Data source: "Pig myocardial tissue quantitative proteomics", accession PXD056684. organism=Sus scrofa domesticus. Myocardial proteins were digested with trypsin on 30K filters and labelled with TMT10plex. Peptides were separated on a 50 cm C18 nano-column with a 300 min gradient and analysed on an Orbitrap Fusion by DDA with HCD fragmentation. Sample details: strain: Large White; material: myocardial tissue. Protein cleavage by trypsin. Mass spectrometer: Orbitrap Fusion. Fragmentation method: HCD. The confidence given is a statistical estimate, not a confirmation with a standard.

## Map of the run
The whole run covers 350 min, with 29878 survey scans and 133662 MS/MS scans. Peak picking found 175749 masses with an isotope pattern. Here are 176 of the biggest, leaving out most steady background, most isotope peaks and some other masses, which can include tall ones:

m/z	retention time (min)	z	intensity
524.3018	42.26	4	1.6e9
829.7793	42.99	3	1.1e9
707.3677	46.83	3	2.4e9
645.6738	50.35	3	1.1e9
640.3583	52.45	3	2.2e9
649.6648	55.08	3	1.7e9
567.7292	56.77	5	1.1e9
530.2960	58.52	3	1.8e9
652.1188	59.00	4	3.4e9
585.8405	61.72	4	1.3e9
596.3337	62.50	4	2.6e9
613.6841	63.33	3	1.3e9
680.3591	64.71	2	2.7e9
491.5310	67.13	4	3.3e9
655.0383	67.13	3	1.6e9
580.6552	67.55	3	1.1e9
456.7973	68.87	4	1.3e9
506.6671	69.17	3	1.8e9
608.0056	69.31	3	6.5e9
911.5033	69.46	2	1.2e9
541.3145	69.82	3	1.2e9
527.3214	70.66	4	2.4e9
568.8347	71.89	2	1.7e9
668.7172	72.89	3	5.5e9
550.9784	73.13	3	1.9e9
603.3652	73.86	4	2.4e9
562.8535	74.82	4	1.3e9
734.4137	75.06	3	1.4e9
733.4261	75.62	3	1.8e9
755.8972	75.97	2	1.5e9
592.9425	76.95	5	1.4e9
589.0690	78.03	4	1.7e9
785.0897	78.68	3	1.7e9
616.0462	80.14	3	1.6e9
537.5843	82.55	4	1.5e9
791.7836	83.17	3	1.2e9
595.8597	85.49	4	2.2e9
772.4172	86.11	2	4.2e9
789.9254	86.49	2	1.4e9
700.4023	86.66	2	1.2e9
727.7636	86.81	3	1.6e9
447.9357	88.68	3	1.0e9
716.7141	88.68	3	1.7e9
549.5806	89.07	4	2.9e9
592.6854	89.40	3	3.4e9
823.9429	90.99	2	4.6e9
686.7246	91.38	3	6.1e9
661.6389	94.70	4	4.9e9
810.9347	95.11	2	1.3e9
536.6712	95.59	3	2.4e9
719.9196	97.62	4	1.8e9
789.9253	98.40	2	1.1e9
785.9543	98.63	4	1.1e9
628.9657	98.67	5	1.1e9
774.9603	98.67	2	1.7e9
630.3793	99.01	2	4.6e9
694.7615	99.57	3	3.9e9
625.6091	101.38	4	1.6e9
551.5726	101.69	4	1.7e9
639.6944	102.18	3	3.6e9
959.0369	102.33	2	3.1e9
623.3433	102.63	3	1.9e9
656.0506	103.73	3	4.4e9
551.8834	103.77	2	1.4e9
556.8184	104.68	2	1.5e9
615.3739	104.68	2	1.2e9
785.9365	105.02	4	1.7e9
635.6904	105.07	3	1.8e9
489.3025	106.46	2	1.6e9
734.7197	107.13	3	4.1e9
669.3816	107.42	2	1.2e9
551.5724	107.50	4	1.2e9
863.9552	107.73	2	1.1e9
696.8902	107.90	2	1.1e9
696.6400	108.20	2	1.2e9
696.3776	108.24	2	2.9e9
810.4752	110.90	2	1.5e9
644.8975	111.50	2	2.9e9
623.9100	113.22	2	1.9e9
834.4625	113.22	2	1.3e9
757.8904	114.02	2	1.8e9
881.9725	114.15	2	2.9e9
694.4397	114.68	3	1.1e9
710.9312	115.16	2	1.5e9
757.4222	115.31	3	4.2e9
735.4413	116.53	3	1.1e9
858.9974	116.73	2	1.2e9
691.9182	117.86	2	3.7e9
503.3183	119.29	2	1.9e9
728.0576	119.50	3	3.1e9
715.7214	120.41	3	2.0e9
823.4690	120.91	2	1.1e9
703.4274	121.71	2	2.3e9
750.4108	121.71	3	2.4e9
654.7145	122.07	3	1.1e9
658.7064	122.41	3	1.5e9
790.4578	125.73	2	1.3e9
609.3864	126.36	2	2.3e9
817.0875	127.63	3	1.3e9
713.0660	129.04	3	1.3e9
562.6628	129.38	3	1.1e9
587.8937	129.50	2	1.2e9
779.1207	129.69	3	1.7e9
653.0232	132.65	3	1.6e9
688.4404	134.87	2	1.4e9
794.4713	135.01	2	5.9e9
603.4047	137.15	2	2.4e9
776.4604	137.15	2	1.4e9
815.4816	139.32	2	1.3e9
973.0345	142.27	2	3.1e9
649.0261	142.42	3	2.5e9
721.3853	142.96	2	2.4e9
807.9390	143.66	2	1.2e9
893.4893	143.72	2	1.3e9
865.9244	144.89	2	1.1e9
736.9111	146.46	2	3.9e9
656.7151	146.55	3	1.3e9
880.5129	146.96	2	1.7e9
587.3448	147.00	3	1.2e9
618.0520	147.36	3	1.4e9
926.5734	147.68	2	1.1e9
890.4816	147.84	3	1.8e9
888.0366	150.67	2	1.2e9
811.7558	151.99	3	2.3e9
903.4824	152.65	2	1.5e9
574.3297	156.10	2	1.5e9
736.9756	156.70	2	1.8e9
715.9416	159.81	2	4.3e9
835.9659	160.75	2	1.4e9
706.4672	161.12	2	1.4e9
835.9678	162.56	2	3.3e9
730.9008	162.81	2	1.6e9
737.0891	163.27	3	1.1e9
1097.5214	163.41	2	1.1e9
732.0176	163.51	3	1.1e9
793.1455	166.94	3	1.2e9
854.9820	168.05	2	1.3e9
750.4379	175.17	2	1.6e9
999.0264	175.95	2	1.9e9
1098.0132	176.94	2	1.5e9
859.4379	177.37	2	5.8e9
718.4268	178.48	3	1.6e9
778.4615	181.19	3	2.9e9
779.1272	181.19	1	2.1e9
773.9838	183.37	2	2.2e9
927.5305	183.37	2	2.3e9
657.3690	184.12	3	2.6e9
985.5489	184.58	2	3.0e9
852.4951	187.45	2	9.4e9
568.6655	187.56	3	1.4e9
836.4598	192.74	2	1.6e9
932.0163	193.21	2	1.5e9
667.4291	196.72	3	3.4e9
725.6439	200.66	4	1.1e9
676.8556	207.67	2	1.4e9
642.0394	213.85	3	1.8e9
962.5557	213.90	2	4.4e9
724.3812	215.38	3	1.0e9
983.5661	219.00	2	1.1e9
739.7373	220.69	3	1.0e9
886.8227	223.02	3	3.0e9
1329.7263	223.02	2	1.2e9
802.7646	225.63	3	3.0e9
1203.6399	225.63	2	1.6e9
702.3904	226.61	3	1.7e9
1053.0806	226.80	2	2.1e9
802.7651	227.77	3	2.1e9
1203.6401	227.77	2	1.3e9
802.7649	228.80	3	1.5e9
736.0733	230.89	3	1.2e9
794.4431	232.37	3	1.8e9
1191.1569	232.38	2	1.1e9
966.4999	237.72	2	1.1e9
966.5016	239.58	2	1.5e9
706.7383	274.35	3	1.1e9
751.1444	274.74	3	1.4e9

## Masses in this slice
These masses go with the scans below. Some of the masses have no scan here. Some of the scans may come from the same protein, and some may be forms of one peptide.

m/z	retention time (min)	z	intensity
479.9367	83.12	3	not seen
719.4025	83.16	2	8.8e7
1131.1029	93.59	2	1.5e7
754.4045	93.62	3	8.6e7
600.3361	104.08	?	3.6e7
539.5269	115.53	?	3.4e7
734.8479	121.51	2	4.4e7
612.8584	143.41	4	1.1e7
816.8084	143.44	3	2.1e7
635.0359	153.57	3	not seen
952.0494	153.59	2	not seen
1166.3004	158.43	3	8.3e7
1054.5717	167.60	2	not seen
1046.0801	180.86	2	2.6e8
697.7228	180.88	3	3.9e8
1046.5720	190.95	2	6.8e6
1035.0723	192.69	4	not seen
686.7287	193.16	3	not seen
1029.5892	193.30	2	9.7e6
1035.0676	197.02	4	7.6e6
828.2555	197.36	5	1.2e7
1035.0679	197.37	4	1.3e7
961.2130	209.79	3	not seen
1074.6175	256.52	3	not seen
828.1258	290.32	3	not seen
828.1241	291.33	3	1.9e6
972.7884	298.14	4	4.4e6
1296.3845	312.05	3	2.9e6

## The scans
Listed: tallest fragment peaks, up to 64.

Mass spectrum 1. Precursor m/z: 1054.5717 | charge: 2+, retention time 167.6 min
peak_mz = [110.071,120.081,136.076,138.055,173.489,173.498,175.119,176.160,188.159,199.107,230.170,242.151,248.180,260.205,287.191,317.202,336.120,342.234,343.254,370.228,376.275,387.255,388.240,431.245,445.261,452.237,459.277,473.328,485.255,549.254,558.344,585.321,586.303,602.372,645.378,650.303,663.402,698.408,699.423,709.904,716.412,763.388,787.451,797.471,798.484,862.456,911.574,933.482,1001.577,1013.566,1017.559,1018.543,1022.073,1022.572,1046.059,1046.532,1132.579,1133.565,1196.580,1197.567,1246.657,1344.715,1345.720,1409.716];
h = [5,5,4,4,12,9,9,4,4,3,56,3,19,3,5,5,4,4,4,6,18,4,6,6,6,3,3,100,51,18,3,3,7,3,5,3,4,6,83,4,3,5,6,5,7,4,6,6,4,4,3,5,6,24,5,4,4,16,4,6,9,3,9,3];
Best hit: (tmt)-GM(ox)N(deam)TLVGYDLVPEPK(tmt)
Chance of being right: 99%
Next best: none in contention
Protein: Cytochrome c oxidase subunit 5A, mitochondrial (COX5A, A0A4X1TPC0)
Peak labels: [(136.076, "imm. Y"), (230.170, "tag ion"), (287.191, "b1"), (336.120, "internal GYD"), (370.228, "b2-CH4SO"), (376.275, "y1"), (473.328, "y2"), (485.255, "b3-CH4SO"), (549.254, "b3"), (586.303, "b4-CH4SO"), (602.372, "y3"), (650.303, "b4"), (699.423, "y4"), (763.388, "b5"), (862.456, "b6"), (911.574, "y6"), (1018.543, "b8-CH4SO"), (1022.572, "prec-CH4SO++"), (1046.059, "prec-NH3++"), (1133.565, "b9-CH4SO"), (1197.567, "b9"), (1246.657, "b10-CH4SO"), (1345.720, "b11-CH4SO"), (1409.716, "b11")]

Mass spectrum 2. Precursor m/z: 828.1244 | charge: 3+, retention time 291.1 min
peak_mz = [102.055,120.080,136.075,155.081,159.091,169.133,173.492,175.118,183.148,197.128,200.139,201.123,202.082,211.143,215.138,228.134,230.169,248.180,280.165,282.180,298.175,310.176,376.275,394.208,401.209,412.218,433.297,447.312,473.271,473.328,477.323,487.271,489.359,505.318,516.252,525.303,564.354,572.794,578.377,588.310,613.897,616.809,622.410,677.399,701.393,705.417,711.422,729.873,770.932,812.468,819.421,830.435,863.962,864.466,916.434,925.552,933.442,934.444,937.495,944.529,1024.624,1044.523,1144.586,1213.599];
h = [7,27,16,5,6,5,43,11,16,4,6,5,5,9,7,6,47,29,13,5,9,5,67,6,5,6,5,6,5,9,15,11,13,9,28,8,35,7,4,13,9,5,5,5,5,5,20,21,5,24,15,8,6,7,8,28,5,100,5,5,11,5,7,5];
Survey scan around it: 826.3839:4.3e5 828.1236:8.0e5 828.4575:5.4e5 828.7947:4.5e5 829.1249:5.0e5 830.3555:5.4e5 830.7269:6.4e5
Best hit: (tmt)-GWSSTADPLSNLVLTFSTK(tmt)
Chance of being right: 99%
Next best: none in contention
Protein: NADH dehydrogenase [ubiquinone] iron-sulfur protein 4, mitochondrial (G8IFA6)
Peak labels: [(120.080, "imm. F"), (159.091, "imm. W"), (183.148, "internal PL-CO"), (197.128, "internal LT-H2O"), (200.139, "internal NL-CO"), (201.123, "internal LS"), (202.082, "internal SN"), (211.143, "internal PL"), (215.138, "internal LT"), (228.134, "internal NL"), (230.169, "tag ion"), (280.165, "internal PLS-H2O"), (298.175, "internal PLS"), (376.275, "y1"), (412.218, "internal PLSN"), (473.271, "b2"), (477.323, "y2"), (525.303, "internal PLSNL"), (564.354, "y3"), (711.422, "y4"), (812.468, "y5"), (819.421, "b6"), (916.434, "b7-H2O"), (925.552, "y6"), (934.444, "b7"), (1024.624, "y7"), (1144.586, "b9"), (1213.599, "b10-H2O")]

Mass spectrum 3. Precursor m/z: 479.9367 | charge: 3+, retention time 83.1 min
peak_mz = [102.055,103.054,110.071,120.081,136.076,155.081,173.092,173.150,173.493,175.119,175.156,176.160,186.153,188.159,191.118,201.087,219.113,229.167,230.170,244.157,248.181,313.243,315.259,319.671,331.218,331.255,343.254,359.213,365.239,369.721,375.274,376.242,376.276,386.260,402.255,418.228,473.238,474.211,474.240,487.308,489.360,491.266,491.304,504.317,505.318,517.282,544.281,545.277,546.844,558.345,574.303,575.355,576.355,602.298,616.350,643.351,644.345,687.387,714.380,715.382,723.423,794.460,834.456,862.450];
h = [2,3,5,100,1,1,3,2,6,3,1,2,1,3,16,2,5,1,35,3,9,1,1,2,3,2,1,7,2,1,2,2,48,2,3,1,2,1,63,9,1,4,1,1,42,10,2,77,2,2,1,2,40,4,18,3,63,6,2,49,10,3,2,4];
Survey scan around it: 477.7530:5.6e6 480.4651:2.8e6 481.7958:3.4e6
Best hit: (tmt)-EDAVAFAEK(tmt)
Chance of being right: 99%
Next best: none in contention
Protein: NADH dehydrogenase [ubiquinone] iron-sulfur protein 4, mitochondrial (G8IFA6)
Peak labels: [(102.055, "imm. E"), (120.081, "imm. F"), (173.092, "internal AE-CO"), (191.118, "internal AF-CO"), (201.087, "internal AE"), (219.113, "internal AF"), (230.170, "tag ion"), (244.157, "y2-H2O++"), (331.218, "a1"), (359.213, "b1"), (376.276, "y1"), (474.240, "b2"), (487.308, "y2-H2O"), (505.318, "y2"), (517.282, "a3"), (545.277, "b3"), (558.345, "y3-H2O"), (576.355, "y3"), (616.350, "a4"), (644.345, "b4"), (687.387, "a5"), (715.382, "b5"), (723.423, "y4"), (794.460, "y5"), (834.456, "a6"), (862.450, "b6")]

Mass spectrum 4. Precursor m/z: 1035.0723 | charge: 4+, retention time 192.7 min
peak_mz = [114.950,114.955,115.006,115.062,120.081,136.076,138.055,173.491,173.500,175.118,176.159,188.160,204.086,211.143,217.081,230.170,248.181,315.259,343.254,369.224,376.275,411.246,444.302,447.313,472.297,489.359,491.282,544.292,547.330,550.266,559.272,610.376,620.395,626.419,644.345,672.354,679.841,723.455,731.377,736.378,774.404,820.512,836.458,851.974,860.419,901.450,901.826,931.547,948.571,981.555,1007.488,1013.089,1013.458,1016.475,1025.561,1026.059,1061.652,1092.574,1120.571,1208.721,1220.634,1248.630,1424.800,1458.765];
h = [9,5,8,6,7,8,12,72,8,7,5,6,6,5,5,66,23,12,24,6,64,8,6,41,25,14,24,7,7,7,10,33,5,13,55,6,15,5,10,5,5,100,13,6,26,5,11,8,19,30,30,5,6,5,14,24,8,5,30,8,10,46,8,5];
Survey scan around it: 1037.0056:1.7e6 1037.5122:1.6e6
Best hit: (tmt)-AQDQTQDTQLIAVDEK(tmt)LDITTLTGVPEEHIK(tmt)
Chance of being right: 90%
Next best: none in contention
Protein: NADH dehydrogenase [ubiquinone] iron-sulfur protein 4, mitochondrial (G8IFA6)
Peak labels: [(230.170, "tag ion"), (376.275, "y1"), (489.359, "y2"), (491.282, "y6++"), (544.292, "b3"), (626.419, "y3"), (672.354, "b4"), (901.450, "b6"), (981.555, "y6"), (1016.475, "b7")]

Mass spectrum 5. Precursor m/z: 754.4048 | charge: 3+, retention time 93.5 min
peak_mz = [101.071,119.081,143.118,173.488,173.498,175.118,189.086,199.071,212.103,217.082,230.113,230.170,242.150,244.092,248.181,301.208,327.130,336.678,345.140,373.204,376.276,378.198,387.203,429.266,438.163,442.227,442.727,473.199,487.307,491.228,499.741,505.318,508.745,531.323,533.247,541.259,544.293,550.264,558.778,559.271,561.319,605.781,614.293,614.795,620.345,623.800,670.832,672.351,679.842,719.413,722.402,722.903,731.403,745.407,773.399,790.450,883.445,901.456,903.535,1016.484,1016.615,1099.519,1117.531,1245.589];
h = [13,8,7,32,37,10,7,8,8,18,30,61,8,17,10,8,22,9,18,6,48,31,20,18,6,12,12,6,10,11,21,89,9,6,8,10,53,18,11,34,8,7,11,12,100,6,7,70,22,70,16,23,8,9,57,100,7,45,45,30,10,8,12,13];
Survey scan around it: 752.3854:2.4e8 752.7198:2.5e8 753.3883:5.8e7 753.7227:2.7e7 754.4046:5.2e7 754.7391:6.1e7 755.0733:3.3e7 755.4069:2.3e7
Compared with scan 4, the neutral mass is about 1876.07 Da lighter. Recurring here: that scan's b3, b4, b6, b7 and y1.
Best hit: (tmt)-AQDQTQDTQLIAVDEK(tmt)
Chance of being right: 99%
Next best: none in contention
Protein: NADH dehydrogenase [ubiquinone] iron-sulfur protein 4, mitochondrial (G8IFA6)
Peak labels: [(101.071, "imm. Q"), (189.086, "internal DT-CO"), (199.071, "internal DT-H2O"), (212.103, "internal QT-H2O"), (217.082, "internal DT"), (230.113, "internal QT"), (230.170, "tag ion"), (242.150, "internal QL"), (244.092, "internal QD"), (301.208, "b1"), (327.130, "internal DQT-H2O"), (345.140, "internal DQT"), (376.276, "y1"), (429.266, "b2"), (473.199, "internal QDQT"), (487.307, "y2-H2O"), (505.318, "y2"), (544.293, "b3"), (620.345, "y3"), (672.351, "b4"), (719.413, "y4"), (745.407, "a5"), (773.399, "b5"), (790.450, "y5"), (883.445, "b6-H2O"), (901.456, "b6"), (903.535, "y6"), (1016.484, "b7"), (1016.615, "y7"), (1099.519, "b8-H2O"), (1117.531, "b8"), (1245.589, "b9")]

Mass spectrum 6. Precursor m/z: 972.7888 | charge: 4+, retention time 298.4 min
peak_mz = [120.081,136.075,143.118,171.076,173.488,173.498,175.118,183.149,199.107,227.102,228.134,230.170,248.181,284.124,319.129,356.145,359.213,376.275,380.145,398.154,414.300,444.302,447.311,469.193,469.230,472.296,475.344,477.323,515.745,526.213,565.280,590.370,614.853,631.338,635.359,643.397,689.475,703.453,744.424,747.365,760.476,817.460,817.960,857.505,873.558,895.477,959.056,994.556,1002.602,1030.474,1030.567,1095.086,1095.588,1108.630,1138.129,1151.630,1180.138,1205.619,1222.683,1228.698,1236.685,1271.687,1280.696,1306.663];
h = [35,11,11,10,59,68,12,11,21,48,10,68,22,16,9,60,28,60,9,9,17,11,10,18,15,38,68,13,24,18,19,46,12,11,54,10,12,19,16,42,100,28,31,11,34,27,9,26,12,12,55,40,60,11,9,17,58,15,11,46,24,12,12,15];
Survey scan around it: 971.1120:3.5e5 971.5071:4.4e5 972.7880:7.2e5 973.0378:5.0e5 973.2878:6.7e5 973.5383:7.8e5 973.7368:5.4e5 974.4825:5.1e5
Best hit: (tmt)-EIYPYVIQELRPTLN(deam)ELGISTPEELGLDK(tmt)V
Chance of being right: 85%
Next best: (tmt)-EIYPYVIQ(deam)ELRPTLNELGISTPEELGLDK(tmt)V 10%
Localization is not certain.
Protein: Cytochrome c oxidase subunit 5A, mitochondrial (COX5A, A0A4X1TPC0)
Peak labels under the best match: [(136.075, "imm. Y"), (199.107, "internal PT"), (227.102, "internal PE"), (230.170, "tag ion"), (356.145, "internal PEE"), (359.213, "b1"), (444.302, "a2"), (469.230, "internal PEEL"), (472.296, "b2"), (475.344, "y2"), (590.370, "y3"), (614.853, "y9++"), (635.359, "b3"), (643.397, "internal GLDK(tmt)"), (703.453, "y4"), (760.476, "y5"), (817.460, "b11++"), (817.960, "b11++ isotope"), (873.558, "y6"), (895.477, "b5"), (1002.602, "y7"), (1030.567, "b15++"), (1095.086, "b16++"), (1095.588, "b16++ isotope"), (1151.630, "b17++"), (1180.138, "b18++"), (1228.698, "y9"), (1236.685, "b19++"), (1271.687, "b20-NH3++")]

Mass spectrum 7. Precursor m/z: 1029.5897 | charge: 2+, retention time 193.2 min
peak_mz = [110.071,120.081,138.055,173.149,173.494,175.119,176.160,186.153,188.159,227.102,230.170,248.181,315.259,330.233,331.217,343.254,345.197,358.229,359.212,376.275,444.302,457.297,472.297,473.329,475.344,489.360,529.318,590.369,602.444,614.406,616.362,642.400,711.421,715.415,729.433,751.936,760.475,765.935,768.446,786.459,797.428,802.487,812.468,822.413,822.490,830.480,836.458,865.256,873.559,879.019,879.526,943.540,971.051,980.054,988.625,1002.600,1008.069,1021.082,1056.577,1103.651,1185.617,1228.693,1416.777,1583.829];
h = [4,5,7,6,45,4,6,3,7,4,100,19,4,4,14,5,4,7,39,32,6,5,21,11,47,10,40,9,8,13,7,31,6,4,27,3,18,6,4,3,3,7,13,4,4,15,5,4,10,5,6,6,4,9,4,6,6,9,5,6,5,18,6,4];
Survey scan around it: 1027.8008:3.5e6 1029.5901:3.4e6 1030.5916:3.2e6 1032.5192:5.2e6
Compared with scan 6, this peptide measures about 1829.96 Da lighter. The peaks in common include scan 6's b1, b2, y2, y3, y5, y6, y7 and y9.
Best hit: (tmt)-ELGISTPEELGLDK(tmt)V
Chance of being right: 99%
Next best: none in contention
Protein: Cytochrome c oxidase subunit 5A, mitochondrial (COX5A, A0A4X1TPC0)
Peak labels: [(227.102, "internal PE"), (230.170, "tag ion"), (331.217, "a1"), (359.212, "b1"), (444.302, "a2"), (472.297, "b2"), (475.344, "y2"), (529.318, "b3"), (590.369, "y3"), (614.406, "a4"), (642.400, "b4"), (711.421, "b5-H2O"), (729.433, "b5"), (760.475, "y5"), (802.487, "a6"), (812.468, "b6-H2O"), (830.480, "b6"), (873.559, "y6"), (971.051, "b14++"), (1002.600, "y7"), (1021.082, "prec-NH3++"), (1056.577, "b8"), (1185.617, "b9"), (1228.693, "y9"), (1416.777, "y11"), (1583.829, "b13")]

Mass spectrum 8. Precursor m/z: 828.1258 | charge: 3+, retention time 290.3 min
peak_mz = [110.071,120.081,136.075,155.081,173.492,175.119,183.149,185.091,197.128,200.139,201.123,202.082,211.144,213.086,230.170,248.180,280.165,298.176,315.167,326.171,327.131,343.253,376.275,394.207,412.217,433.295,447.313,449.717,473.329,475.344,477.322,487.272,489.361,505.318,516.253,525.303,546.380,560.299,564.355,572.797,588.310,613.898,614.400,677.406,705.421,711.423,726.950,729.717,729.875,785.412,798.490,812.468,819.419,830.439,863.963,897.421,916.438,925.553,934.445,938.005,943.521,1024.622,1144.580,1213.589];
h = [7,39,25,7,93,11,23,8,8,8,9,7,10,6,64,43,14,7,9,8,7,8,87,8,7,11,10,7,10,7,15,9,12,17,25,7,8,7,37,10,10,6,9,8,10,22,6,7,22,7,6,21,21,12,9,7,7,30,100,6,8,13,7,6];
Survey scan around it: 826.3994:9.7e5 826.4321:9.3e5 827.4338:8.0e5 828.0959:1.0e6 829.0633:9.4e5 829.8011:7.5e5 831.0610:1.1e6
Same precursor as scan 2. Shared peaks include scan 2's b9, y1, y2, y3, y4, y5, y6 and y7.
Best hit: (tmt)-GWSSTADPLSNLVLTFSTK(tmt)
Chance of being right: 99%
Next best: none in contention
Protein: NADH dehydrogenase [ubiquinone] iron-sulfur protein 4, mitochondrial (G8IFA6)
Peak labels: [(120.081, "imm. F"), (230.170, "tag ion"), (280.165, "internal PLS-H2O"), (298.176, "internal PLS"), (315.167, "internal LSN"), (326.171, "internal DPL"), (376.275, "y1"), (412.217, "internal PLSN"), (477.322, "y2"), (525.303, "internal PLSNL"), (560.299, "b3"), (564.355, "y3"), (711.423, "y4"), (812.468, "y5"), (819.419, "b6"), (916.438, "b7-H2O"), (925.553, "y6"), (934.445, "b7"), (1024.622, "y7"), (1144.580, "b9")]

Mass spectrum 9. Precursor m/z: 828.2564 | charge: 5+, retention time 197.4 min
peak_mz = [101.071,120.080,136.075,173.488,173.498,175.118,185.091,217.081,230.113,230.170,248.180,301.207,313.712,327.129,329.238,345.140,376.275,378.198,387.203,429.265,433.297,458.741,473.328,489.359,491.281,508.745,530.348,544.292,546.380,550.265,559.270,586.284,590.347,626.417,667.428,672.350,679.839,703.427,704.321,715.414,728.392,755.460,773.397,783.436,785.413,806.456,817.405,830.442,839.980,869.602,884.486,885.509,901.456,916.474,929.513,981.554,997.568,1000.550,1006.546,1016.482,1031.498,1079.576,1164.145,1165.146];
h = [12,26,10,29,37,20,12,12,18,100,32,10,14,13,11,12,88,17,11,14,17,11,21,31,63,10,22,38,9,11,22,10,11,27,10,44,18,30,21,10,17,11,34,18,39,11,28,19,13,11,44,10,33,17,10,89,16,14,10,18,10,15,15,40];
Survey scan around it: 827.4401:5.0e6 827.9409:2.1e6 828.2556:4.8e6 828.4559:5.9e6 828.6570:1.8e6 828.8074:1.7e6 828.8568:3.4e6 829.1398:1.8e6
Same neutral mass as scan 4, in a different charge state, but 5 min later. Shared peaks include scan 4's b4, b6, b7, y1, y2, y3, y6 and y6++.
Best hit: (tmt)-AQDQTQDTQLIAVDEK(tmt)LDITTLTGVPEEHIK(tmt)
Chance of being right: 90%
Next best: none in contention
Protein: NADH dehydrogenase [ubiquinone] iron-sulfur protein 4, mitochondrial (G8IFA6)
Peak labels: [(101.071, "imm. Q"), (230.170, "tag ion"), (301.207, "b1"), (313.712, "y3++"), (327.129, "internal DQT-H2O"), (345.140, "internal DQT"), (376.275, "y1"), (429.265, "b2"), (489.359, "y2"), (491.281, "y6++"), (544.292, "b3"), (626.417, "y3"), (672.350, "b4"), (715.414, "internal DEK(tmt)L"), (755.460, "y4"), (773.397, "b5"), (901.456, "b6"), (981.554, "y6"), (1016.482, "b7")]

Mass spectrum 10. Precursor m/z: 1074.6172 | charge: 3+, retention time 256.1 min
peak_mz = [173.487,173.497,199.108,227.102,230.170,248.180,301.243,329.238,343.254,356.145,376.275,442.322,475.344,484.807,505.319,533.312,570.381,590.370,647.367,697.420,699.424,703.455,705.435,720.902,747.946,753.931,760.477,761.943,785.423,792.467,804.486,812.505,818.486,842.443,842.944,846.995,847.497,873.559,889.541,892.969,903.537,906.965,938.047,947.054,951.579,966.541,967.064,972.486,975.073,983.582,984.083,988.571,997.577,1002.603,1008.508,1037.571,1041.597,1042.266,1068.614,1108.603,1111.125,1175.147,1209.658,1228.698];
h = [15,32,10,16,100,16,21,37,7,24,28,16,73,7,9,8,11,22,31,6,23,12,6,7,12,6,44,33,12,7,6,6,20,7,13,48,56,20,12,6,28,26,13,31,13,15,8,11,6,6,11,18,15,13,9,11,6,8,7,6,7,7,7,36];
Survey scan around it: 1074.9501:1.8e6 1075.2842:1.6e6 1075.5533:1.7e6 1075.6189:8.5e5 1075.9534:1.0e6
Relative to scan 7, the neutral mass is about 1163.66 Da heavier. The peaks in common include scan 7's y2, y3, y5, y6, y7 and y9.
Best hit: (tmt)-VIQELRPTLNELGISTPEELGLDK(tmt)V
Chance of being right: 99%
Next best: none in contention
Protein: Cytochrome c oxidase subunit 5A, mitochondrial (COX5A, A0A4X1TPC0)
Peak labels: [(199.108, "internal PT"), (227.102, "internal PE"), (230.170, "tag ion"), (301.243, "a1"), (329.238, "b1"), (356.145, "internal PEE"), (442.322, "b2"), (475.344, "y2"), (484.807, "b6++"), (570.381, "b3"), (590.370, "y3"), (697.420, "b10++"), (699.424, "b4"), (703.455, "y4"), (760.477, "y5"), (761.943, "b11++"), (812.505, "b5"), (818.486, "b12++"), (846.995, "b13++"), (847.497, "b13++ isotope"), (873.559, "y6"), (903.537, "b14++"), (938.047, "b15-H2O++"), (947.054, "b15++"), (951.579, "b6-NH3"), (988.571, "b16-H2O++"), (997.577, "b16++"), (1002.603, "y7"), (1068.614, "prec-H2O+++"), (1175.147, "b19++"), (1228.698, "y9")]

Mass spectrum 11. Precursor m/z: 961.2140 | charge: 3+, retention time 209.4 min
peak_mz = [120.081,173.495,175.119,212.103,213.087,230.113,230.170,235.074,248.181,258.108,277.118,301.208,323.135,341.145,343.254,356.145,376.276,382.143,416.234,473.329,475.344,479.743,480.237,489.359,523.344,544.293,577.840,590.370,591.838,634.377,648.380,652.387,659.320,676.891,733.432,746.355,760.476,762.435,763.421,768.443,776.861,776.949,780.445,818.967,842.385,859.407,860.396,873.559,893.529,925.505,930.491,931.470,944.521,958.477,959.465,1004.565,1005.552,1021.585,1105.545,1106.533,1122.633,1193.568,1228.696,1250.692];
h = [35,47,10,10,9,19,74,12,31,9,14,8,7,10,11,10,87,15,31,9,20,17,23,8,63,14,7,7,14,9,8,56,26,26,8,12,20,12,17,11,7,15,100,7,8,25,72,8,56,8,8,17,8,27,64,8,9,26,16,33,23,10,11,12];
Relative to scan 10, this peptide measures about 340.21 Da lighter. The peaks in common include scan 10's y2, y3, y5, y6 and y9. Moved by the same mass, divided by the ion's charge: that scan's b11++ to 591.838 (b8++ here), b12++ to 648.380 (b9++ here), b13++ to 676.891 (b10++ here), b14++ to 733.432 (b11++ here), b15++ to 776.949 (b12++ here).
Best hit: (tmt)-ELRPTLNELGISTPEELGLDK(tmt)V
Chance of being right: 85%
Next best: none in contention
Protein: Cytochrome c oxidase subunit 5A, mitochondrial (COX5A, A0A4X1TPC0)
Peak labels: [(230.170, "tag ion"), (475.344, "y2"), (590.370, "y3"), (591.838, "b8++"), (648.380, "b9++"), (676.891, "b10++"), (733.432, "b11++"), (760.476, "y5"), (776.949, "b12++"), (873.559, "y6"), (1228.696, "y9")]

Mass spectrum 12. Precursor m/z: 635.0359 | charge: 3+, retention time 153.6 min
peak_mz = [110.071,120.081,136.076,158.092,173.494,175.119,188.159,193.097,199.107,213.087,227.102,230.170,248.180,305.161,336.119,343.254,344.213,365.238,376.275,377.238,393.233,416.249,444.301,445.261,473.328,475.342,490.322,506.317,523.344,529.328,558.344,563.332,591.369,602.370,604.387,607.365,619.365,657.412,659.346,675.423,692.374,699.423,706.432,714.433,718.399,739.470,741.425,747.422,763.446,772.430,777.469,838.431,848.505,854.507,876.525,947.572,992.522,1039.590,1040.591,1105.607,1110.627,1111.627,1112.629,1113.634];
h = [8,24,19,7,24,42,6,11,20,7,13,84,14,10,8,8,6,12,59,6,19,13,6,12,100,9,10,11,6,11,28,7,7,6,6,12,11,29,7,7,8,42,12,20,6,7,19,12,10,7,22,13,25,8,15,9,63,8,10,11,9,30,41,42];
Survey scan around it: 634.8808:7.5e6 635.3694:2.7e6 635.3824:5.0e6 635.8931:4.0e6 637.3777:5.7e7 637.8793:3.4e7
Against scan 1, this peptide measures about 205.04 Da lighter. Shared peaks include that scan's y1, y2, y3 and y4. Shifted by that mass: that scan's b3 to 344.213 (b1 here), b4 to 445.261 (b2 here), b5 to 558.344 (b3 here), b6 to 657.412 (b4 here), b9 to 992.522 (b7 here).
Best hit: (tmt)-NTLVGYDLVPEPK(tmt)
Chance of being right: 99%
Next best: none in contention
Protein: Cytochrome c oxidase subunit 5A, mitochondrial (COX5A, A0A4X1TPC0)
Peak labels: [(136.076, "imm. Y"), (230.170, "tag ion"), (336.119, "internal GYD"), (344.213, "b1"), (376.275, "y1"), (445.261, "b2"), (473.328, "y2"), (558.344, "b3"), (602.370, "y3"), (657.412, "b4"), (699.423, "y4"), (714.433, "b5"), (992.522, "b7"), (1105.607, "b8")]

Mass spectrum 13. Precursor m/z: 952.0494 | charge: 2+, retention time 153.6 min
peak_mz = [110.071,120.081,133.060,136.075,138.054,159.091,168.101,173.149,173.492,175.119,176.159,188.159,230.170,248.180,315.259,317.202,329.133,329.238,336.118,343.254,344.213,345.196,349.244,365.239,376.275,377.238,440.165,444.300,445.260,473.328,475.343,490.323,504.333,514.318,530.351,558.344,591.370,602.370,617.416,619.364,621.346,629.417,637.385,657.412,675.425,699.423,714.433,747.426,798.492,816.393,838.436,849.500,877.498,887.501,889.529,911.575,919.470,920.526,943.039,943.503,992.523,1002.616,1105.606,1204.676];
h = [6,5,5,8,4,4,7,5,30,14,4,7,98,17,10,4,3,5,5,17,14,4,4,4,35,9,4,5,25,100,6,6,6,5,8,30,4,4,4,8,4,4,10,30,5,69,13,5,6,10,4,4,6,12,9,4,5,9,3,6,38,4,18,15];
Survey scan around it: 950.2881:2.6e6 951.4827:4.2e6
The same neutral mass as scan 12, at another charge and at about the same time. The peaks in common include that scan's b4, b5, b7, b8, y1, y2, y3 and y4.
Best hit: (tmt)-NTLVGYDLVPEPK(tmt)
Chance of being right: 99%
Next best: none in contention
Protein: Cytochrome c oxidase subunit 5A, mitochondrial (COX5A, A0A4X1TPC0)
Peak labels: [(136.075, "imm. Y"), (230.170, "tag ion"), (336.118, "internal GYD"), (344.213, "b1"), (376.275, "y1"), (445.260, "b2"), (473.328, "y2"), (530.351, "a3"), (558.344, "b3"), (602.370, "y3"), (629.417, "a4"), (657.412, "b4"), (699.423, "y4"), (714.433, "b5"), (798.492, "y5"), (849.500, "a6"), (877.498, "b6"), (911.575, "y6"), (943.039, "prec-H2O++"), (992.523, "b7"), (1105.606, "b8"), (1204.676, "b9")]

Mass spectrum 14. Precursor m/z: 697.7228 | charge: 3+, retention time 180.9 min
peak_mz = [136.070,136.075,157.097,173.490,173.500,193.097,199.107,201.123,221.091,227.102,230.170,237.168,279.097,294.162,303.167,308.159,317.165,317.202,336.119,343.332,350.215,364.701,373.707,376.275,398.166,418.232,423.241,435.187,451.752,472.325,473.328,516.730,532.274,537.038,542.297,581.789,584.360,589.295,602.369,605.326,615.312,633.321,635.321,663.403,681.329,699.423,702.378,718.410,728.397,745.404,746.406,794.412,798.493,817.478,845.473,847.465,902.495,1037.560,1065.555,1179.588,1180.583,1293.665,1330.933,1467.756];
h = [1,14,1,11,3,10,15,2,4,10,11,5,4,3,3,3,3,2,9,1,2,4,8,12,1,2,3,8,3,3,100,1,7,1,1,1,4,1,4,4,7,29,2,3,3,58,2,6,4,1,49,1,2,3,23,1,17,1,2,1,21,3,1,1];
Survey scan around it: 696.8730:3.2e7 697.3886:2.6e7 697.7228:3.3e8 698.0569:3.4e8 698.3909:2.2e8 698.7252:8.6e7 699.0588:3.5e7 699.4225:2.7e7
Against scan 12, the neutral mass is about 188.06 Da heavier. Recurring here: that scan's y1, y2, y3 and y4. Shifted by that mass: that scan's b1 to 532.274 (b3 here), b2 to 633.321 (b4 here), b3 to 746.406 (b5 here), b4 to 845.473 (b6 here), b5 to 902.495 (b7 here).
Best hit: (tmt)-GMNTLVGYDLVPEPK(tmt)
Chance of being right: 99%
Next best: none in contention
Protein: Cytochrome c oxidase subunit 5A, mitochondrial (COX5A, A0A4X1TPC0)
Peak labels: [(136.075, "imm. Y"), (157.097, "internal VG"), (193.097, "internal GY-CO"), (199.107, "internal PE-CO"), (221.091, "internal GY"), (227.102, "internal PE"), (230.170, "tag ion"), (237.168, "y2++"), (279.097, "internal YD"), (336.119, "internal GYD"), (350.215, "y4++"), (376.275, "y1"), (418.232, "b2"), (435.187, "internal VGYD"), (473.328, "y2"), (532.274, "b3"), (584.360, "y3-H2O"), (602.369, "y3"), (605.326, "a4"), (615.312, "b4-H2O"), (633.321, "b4"), (699.423, "y4"), (718.410, "a5"), (728.397, "b5-H2O"), (746.406, "b5"), (798.493, "y5"), (817.478, "a6"), (845.473, "b6"), (902.495, "b7"), (1037.560, "a8"), (1065.555, "b8"), (1180.583, "b9"), (1293.665, "b10")]

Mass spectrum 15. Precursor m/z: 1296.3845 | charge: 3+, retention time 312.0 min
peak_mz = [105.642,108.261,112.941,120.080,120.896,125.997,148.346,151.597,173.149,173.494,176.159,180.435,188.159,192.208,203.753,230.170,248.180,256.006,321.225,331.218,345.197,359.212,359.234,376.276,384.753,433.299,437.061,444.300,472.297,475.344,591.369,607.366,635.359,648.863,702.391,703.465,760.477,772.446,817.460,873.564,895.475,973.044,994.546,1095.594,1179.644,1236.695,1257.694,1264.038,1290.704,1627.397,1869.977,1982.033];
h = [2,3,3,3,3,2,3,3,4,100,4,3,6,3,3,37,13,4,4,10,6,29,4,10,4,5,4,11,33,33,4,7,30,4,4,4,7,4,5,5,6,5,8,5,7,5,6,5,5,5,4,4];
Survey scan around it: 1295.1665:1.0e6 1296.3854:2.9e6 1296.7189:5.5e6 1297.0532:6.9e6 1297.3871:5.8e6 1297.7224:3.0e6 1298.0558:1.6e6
Against scan 6, this peptide measures about 0.99 Da lighter. The peaks in common include scan 6's b1, b2, b3, b5, b11++, y2, y5 and y6. Moved by the same mass, divided by the ion's charge: that scan's b18++ to 1179.644.
Best hit: (tmt)-EIYPYVIQELRPTLNELGISTPEELGLDK(tmt)V
Chance of being right: 90%
Next best: none in contention
Protein: Cytochrome c oxidase subunit 5A, mitochondrial (COX5A, A0A4X1TPC0)
Peak labels: [(230.170, "tag ion"), (331.218, "a1"), (359.212, "b1"), (444.300, "a2"), (472.297, "b2"), (475.344, "y2"), (607.366, "a3"), (635.359, "b3"), (760.477, "y5"), (817.460, "b11++"), (873.564, "y6"), (895.475, "b5"), (973.044, "b14++"), (994.546, "b6"), (1179.644, "b18++"), (1290.704, "prec-NH3+++")]

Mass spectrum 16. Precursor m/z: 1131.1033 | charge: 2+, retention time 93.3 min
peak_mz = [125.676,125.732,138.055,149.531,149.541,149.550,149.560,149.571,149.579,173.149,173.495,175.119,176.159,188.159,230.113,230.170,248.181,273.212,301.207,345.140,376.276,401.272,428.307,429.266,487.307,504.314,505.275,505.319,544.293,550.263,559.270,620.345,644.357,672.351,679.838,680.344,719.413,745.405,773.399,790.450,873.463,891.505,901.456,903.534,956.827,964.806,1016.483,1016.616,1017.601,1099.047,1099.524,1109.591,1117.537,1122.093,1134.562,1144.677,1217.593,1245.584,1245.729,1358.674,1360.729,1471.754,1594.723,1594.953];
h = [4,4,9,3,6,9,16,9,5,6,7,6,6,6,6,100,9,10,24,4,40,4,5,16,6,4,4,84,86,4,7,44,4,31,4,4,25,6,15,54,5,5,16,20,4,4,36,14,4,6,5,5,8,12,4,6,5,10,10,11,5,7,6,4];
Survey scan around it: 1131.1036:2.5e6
Same neutral mass as scan 5, at another charge and at about the same time. Shared peaks include that scan's b9, y1, y2, y3, y4, y5, y6 and y7.
Best hit: (tmt)-AQDQTQDTQLIAVDEK(tmt)
Chance of being right: 99%
Next best: none in contention
Protein: NADH dehydrogenase [ubiquinone] iron-sulfur protein 4, mitochondrial (G8IFA6)
Peak labels: [(230.113, "internal QT"), (230.170, "tag ion"), (273.212, "a1"), (301.207, "b1"), (345.140, "internal DQT"), (376.276, "y1"), (401.272, "a2"), (429.266, "b2"), (487.307, "y2-H2O"), (505.319, "y2"), (544.293, "b3"), (620.345, "y3"), (644.357, "a4"), (672.351, "b4"), (719.413, "y4"), (745.405, "a5"), (773.399, "b5"), (790.450, "y5"), (873.463, "a6"), (901.456, "b6"), (903.534, "y6"), (1016.483, "b7"), (1016.616, "y7"), (1099.524, "b8-H2O"), (1117.537, "b8"), (1122.093, "prec-H2O++"), (1144.677, "y8"), (1217.593, "a9"), (1245.584, "b9"), (1245.729, "y9"), (1358.674, "b10"), (1471.754, "b11")]

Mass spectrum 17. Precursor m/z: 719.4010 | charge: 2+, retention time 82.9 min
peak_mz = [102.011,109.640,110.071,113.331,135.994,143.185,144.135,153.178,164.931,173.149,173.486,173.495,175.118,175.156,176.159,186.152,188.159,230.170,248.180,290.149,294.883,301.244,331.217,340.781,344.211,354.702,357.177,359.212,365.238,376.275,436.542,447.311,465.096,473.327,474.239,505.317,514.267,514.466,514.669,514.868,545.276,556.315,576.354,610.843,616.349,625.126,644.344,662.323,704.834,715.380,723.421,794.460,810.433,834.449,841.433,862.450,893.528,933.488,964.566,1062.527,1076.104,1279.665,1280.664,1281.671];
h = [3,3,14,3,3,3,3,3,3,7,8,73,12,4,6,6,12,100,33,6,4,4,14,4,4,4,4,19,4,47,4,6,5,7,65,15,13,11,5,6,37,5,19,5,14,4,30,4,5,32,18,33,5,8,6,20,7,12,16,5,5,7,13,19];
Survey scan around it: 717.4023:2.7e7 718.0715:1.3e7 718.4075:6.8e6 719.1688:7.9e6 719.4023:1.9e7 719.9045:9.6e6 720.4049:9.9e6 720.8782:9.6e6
The same neutral mass as scan 3, in a different charge state and at about the same time. The peaks in common include that scan's b4, b5, b6, y1, y2, y3, y4 and y5.
Best hit: (tmt)-EDAVAFAEK(tmt)
Chance of being right: 99%
Next best: none in contention
Protein: NADH dehydrogenase [ubiquinone] iron-sulfur protein 4, mitochondrial (G8IFA6)
Peak labels: [(230.170, "tag ion"), (290.149, "internal AFA"), (331.217, "a1"), (357.177, "internal DAVA"), (359.212, "b1"), (376.275, "y1"), (474.239, "b2"), (505.317, "y2"), (545.276, "b3"), (576.354, "y3"), (616.349, "a4"), (644.344, "b4"), (715.380, "b5"), (723.421, "y4"), (794.460, "y5"), (834.449, "a6"), (862.450, "b6"), (893.528, "y6"), (933.488, "b7"), (964.566, "y7"), (1062.527, "b8")]

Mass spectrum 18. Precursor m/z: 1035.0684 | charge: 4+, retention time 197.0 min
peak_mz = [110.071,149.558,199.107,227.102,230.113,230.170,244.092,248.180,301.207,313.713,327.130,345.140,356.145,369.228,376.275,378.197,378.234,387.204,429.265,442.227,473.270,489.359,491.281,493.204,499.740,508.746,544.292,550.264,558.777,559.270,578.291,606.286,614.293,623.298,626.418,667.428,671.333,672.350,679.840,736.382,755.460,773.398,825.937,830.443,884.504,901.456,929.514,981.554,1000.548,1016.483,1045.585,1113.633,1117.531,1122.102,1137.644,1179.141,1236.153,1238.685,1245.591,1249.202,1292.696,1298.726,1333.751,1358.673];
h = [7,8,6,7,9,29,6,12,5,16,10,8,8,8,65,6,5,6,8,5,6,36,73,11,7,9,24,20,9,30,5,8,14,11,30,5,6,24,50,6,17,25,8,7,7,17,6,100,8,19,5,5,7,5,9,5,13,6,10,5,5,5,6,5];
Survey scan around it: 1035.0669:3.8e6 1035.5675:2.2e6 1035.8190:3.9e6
The same neutral mass as scan 9, in a different charge state and at about the same time. Shared peaks include that scan's b7, y1, y2, y3, y3++, y4, y6 and y6++.
Best hit: (tmt)-AQDQTQDTQLIAVDEK(tmt)LDITTLTGVPEEHIK(tmt)
Chance of being right: 99%
Next best: none in contention
Protein: NADH dehydrogenase [ubiquinone] iron-sulfur protein 4, mitochondrial (G8IFA6)
Peak labels: [(110.071, "imm. H"), (199.107, "internal PE-CO"), (227.102, "internal PE"), (230.113, "internal QT"), (230.170, "tag ion"), (244.092, "internal QD"), (301.207, "b1"), (313.713, "y3++"), (327.130, "internal DQT-H2O"), (345.140, "internal DQT"), (356.145, "internal PEE"), (369.228, "y4-H2O++"), (376.275, "y1"), (378.234, "y4++"), (429.265, "b2"), (489.359, "y2"), (491.281, "y6++"), (493.204, "internal PEEH"), (544.292, "b3"), (606.286, "internal PEEHI"), (626.418, "y3"), (672.350, "b4"), (755.460, "y4"), (773.398, "b5"), (884.504, "y5"), (901.456, "b6"), (981.554, "y6"), (1016.483, "b7"), (1117.531, "b8"), (1122.102, "b16++"), (1137.644, "y8"), (1236.153, "b18++"), (1238.685, "y9"), (1245.591, "b9"), (1292.696, "b19++"), (1333.751, "y20++"), (1358.673, "b10")]

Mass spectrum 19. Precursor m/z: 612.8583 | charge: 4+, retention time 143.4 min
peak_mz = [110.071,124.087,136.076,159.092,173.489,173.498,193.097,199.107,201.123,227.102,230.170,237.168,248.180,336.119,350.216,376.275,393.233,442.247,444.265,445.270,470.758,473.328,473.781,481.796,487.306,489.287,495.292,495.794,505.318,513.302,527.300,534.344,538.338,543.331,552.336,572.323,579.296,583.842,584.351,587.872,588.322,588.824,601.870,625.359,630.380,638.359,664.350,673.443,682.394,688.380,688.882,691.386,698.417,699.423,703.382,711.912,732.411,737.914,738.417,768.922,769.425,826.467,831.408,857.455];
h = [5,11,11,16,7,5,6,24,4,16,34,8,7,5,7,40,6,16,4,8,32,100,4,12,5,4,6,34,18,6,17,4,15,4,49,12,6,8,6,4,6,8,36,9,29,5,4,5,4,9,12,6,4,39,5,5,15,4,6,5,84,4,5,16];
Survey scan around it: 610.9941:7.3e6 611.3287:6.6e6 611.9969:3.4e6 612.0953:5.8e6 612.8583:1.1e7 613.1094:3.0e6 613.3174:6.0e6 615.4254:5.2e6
Relative to scan 14, this peptide measures about 357.26 Da heavier. Shared peaks include scan 14's y1, y2, y2++, y4 and y4++.
Best hit: (tmt)-K(tmt)GMNTLVGYDLVPEPK(tmt)
Chance of being right: 99%
Next best: none in contention
Protein: Cytochrome c oxidase subunit 5A, mitochondrial (COX5A, A0A4X1TPC0)
Peak labels: [(136.076, "imm. Y"), (199.107, "internal PE-CO"), (227.102, "internal PE"), (230.170, "tag ion"), (237.168, "y2++"), (336.119, "internal GYD"), (350.216, "y4++"), (376.275, "y1"), (445.270, "b4++"), (473.328, "y2"), (495.794, "b5++"), (543.331, "b6-H2O++"), (552.336, "b6++"), (601.870, "b7++"), (630.380, "b8++"), (682.394, "y4-NH3"), (699.423, "y4"), (711.912, "b9++"), (769.425, "b10++")]

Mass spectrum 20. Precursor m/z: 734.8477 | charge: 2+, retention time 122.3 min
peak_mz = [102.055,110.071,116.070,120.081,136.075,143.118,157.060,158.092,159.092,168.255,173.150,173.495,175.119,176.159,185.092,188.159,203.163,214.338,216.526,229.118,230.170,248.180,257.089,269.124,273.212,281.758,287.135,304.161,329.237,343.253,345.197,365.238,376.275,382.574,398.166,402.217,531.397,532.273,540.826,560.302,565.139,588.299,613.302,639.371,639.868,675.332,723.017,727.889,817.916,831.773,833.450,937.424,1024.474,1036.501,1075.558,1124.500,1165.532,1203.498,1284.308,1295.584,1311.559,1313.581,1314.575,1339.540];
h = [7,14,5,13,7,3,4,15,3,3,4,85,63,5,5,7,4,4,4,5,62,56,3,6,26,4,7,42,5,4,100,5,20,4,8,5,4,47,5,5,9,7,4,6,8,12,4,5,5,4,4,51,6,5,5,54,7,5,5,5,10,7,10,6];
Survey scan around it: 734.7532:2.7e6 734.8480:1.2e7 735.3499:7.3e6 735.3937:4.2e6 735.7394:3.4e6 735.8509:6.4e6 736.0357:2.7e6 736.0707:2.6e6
Best hit: (tmt)-N(deam)GWSFDVEER
Chance of being right: 99%
Next best: none in contention
Protein: NADH dehydrogenase [ubiquinone] iron-sulfur protein 4, mitochondrial (G8IFA6)
Peak labels: [(102.055, "imm. E"), (120.081, "imm. F"), (158.092, "y1-NH3"), (159.092, "imm. W"), (175.119, "y1"), (229.118, "internal VE"), (230.170, "tag ion"), (287.135, "y2-NH3"), (304.161, "y2"), (345.197, "b1"), (402.217, "b2"), (532.273, "y4"), (560.302, "a3"), (588.299, "b3"), (675.332, "b4"), (937.424, "b6"), (1036.501, "b7"), (1124.500, "y9"), (1165.532, "b8")]

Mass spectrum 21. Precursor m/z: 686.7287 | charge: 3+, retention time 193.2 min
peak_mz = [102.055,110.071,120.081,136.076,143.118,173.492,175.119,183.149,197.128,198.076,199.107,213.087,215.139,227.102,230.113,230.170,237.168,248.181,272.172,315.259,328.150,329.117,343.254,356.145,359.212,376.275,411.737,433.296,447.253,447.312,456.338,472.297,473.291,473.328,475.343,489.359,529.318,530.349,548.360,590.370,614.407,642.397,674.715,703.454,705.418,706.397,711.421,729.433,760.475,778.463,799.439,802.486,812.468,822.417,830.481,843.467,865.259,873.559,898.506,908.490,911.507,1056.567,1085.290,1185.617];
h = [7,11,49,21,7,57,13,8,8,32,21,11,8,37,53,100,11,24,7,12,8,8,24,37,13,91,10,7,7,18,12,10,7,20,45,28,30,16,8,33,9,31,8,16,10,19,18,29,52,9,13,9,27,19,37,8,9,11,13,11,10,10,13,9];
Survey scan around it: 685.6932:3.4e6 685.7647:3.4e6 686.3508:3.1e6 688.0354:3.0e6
The same neutral mass as scan 7, in a different charge state and at about the same time. Shared peaks include that scan's b5, b6, b8, b9, y2, y3, y5 and y6.
Best hit: (tmt)-ELGISTPEELGLDK(tmt)V
Chance of being right: 99%
Next best: none in contention
Protein: Cytochrome c oxidase subunit 5A, mitochondrial (COX5A, A0A4X1TPC0)
Peak labels: [(102.055, "imm. E"), (230.170, "tag ion"), (328.150, "internal TPE"), (356.145, "internal PEE"), (359.212, "b1"), (472.297, "b2"), (475.343, "y2"), (529.318, "b3"), (590.370, "y3"), (614.407, "a4"), (642.397, "b4"), (703.454, "y4"), (711.421, "b5-H2O"), (729.433, "b5"), (760.475, "y5"), (802.486, "a6"), (812.468, "b6-H2O"), (830.481, "b6"), (873.559, "y6"), (1056.567, "b8"), (1185.617, "b9")]

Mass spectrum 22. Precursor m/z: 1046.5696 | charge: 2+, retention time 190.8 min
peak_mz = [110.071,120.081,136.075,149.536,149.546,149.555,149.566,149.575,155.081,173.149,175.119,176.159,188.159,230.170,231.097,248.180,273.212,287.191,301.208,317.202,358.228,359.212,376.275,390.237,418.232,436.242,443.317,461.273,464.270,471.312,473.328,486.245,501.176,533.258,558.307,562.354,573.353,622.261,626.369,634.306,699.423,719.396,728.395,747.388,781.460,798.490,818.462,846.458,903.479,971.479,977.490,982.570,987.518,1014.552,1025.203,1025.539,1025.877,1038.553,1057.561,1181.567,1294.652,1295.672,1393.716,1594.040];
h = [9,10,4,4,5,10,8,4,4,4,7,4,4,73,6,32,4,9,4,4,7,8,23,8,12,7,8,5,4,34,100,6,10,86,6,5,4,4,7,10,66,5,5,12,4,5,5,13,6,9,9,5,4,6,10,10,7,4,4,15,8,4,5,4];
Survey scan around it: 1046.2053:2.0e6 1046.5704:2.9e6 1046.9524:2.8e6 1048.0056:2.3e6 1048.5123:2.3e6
Relative to scan 14, this peptide measures about 0.98 Da heavier. Shared peaks include scan 14's b2, y1, y2, y4 and y5. Shifted by that mass: that scan's b3 to 533.258, b4 to 634.306, b5 to 747.388, b6 to 846.458, b7 to 903.479.
Best hit: (tmt)-GMN(deam)TLVGYDLVPEPK(tmt)
Chance of being right: 99%
Next best: none in contention
Protein: Cytochrome c oxidase subunit 5A, mitochondrial (COX5A, A0A4X1TPC0)
Peak labels: [(136.075, "imm. Y"), (230.170, "tag ion"), (287.191, "b1"), (376.275, "y1"), (390.237, "a2"), (418.232, "b2"), (473.328, "y2"), (533.258, "b3"), (634.306, "b4"), (699.423, "y4"), (719.396, "a5"), (747.388, "b5"), (781.460, "y5-NH3"), (798.490, "y5"), (818.462, "a6"), (846.458, "b6"), (903.479, "b7"), (1181.567, "b9"), (1294.652, "b10"), (1393.716, "b11")]

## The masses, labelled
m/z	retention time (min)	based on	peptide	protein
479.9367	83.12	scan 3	(tmt)-EDAVAFAEK(tmt)	NADH dehydrogenase [ubiquinone] iron-sulfur protein 4, mitochondrial (G8IFA6)
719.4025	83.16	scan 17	(tmt)-EDAVAFAEK(tmt)	NADH dehydrogenase [ubiquinone] iron-sulfur protein 4, mitochondrial (G8IFA6)
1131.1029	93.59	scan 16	(tmt)-AQDQTQDTQLIAVDEK(tmt)	NADH dehydrogenase [ubiquinone] iron-sulfur protein 4, mitochondrial (G8IFA6)
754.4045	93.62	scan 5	(tmt)-AQDQTQDTQLIAVDEK(tmt)	NADH dehydrogenase [ubiquinone] iron-sulfur protein 4, mitochondrial (G8IFA6)
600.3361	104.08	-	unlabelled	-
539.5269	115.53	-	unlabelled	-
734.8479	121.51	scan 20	(tmt)-N(deam)GWSFDVEER	NADH dehydrogenase [ubiquinone] iron-sulfur protein 4, mitochondrial (G8IFA6)
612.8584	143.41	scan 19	(tmt)-K(tmt)GMNTLVGYDLVPEPK(tmt)	COX5A
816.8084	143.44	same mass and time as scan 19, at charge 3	(tmt)-K(tmt)GMNTLVGYDLVPEPK(tmt)	COX5A
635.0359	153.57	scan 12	(tmt)-NTLVGYDLVPEPK(tmt)	COX5A
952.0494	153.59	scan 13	(tmt)-NTLVGYDLVPEPK(tmt)	COX5A
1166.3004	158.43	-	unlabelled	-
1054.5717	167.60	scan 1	(tmt)-GM(ox)N(deam)TLVGYDLVPEPK(tmt)	COX5A
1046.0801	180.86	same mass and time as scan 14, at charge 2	(tmt)-GMNTLVGYDLVPEPK(tmt)	COX5A
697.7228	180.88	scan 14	(tmt)-GMNTLVGYDLVPEPK(tmt)	COX5A
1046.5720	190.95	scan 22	(tmt)-GMN(deam)TLVGYDLVPEPK(tmt)	COX5A
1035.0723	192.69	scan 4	(tmt)-AQDQTQDTQLIAVDEK(tmt)LDITTLTGVPEEHIK(tmt)	NADH dehydrogenase [ubiquinone] iron-sulfur protein 4, mitochondrial (G8IFA6)
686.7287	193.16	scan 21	(tmt)-ELGISTPEELGLDK(tmt)V	COX5A
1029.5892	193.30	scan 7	(tmt)-ELGISTPEELGLDK(tmt)V	COX5A
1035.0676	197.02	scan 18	(tmt)-AQDQTQDTQLIAVDEK(tmt)LDITTLTGVPEEHIK(tmt)	NADH dehydrogenase [ubiquinone] iron-sulfur protein 4, mitochondrial (G8IFA6)
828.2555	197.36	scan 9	(tmt)-AQDQTQDTQLIAVDEK(tmt)LDITTLTGVPEEHIK(tmt)	NADH dehydrogenase [ubiquinone] iron-sulfur protein 4, mitochondrial (G8IFA6)
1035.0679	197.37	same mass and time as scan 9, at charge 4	(tmt)-AQDQTQDTQLIAVDEK(tmt)LDITTLTGVPEEHIK(tmt)	NADH dehydrogenase [ubiquinone] iron-sulfur protein 4, mitochondrial (G8IFA6)
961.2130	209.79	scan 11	(tmt)-ELRPTLNELGISTPEELGLDK(tmt)V	COX5A
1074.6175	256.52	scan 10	(tmt)-VIQELRPTLNELGISTPEELGLDK(tmt)V	COX5A
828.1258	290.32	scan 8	(tmt)-GWSSTADPLSNLVLTFSTK(tmt)	NADH dehydrogenase [ubiquinone] iron-sulfur protein 4, mitochondrial (G8IFA6)
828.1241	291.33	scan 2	(tmt)-GWSSTADPLSNLVLTFSTK(tmt)	NADH dehydrogenase [ubiquinone] iron-sulfur protein 4, mitochondrial (G8IFA6)
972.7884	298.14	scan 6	(tmt)-EIYPYVIQELRPTLN(deam)ELGISTPEELGLDK(tmt)V (site uncertain)	COX5A
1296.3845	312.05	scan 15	(tmt)-EIYPYVIQELRPTLNELGISTPEELGLDK(tmt)V	COX5A

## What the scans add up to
- Scans 1, 6, 7, 10, 11, 12, 13, 14, 15, 19, 21 and 22: 7 peptides of Cytochrome c oxidase subunit 5A, mitochondrial (COX5A, A0A4X1TPC0). These scans cover residues 74-89 and 123-152 of its 152 residues.
- Scans 2, 3, 4, 5, 8, 9, 16, 17, 18 and 20: 5 peptides of NADH dehydrogenase [ubiquinone] iron-sulfur protein 4, mitochondrial (G8IFA6). These scans cover residues 43-73 and 113-150 of its 175 residues.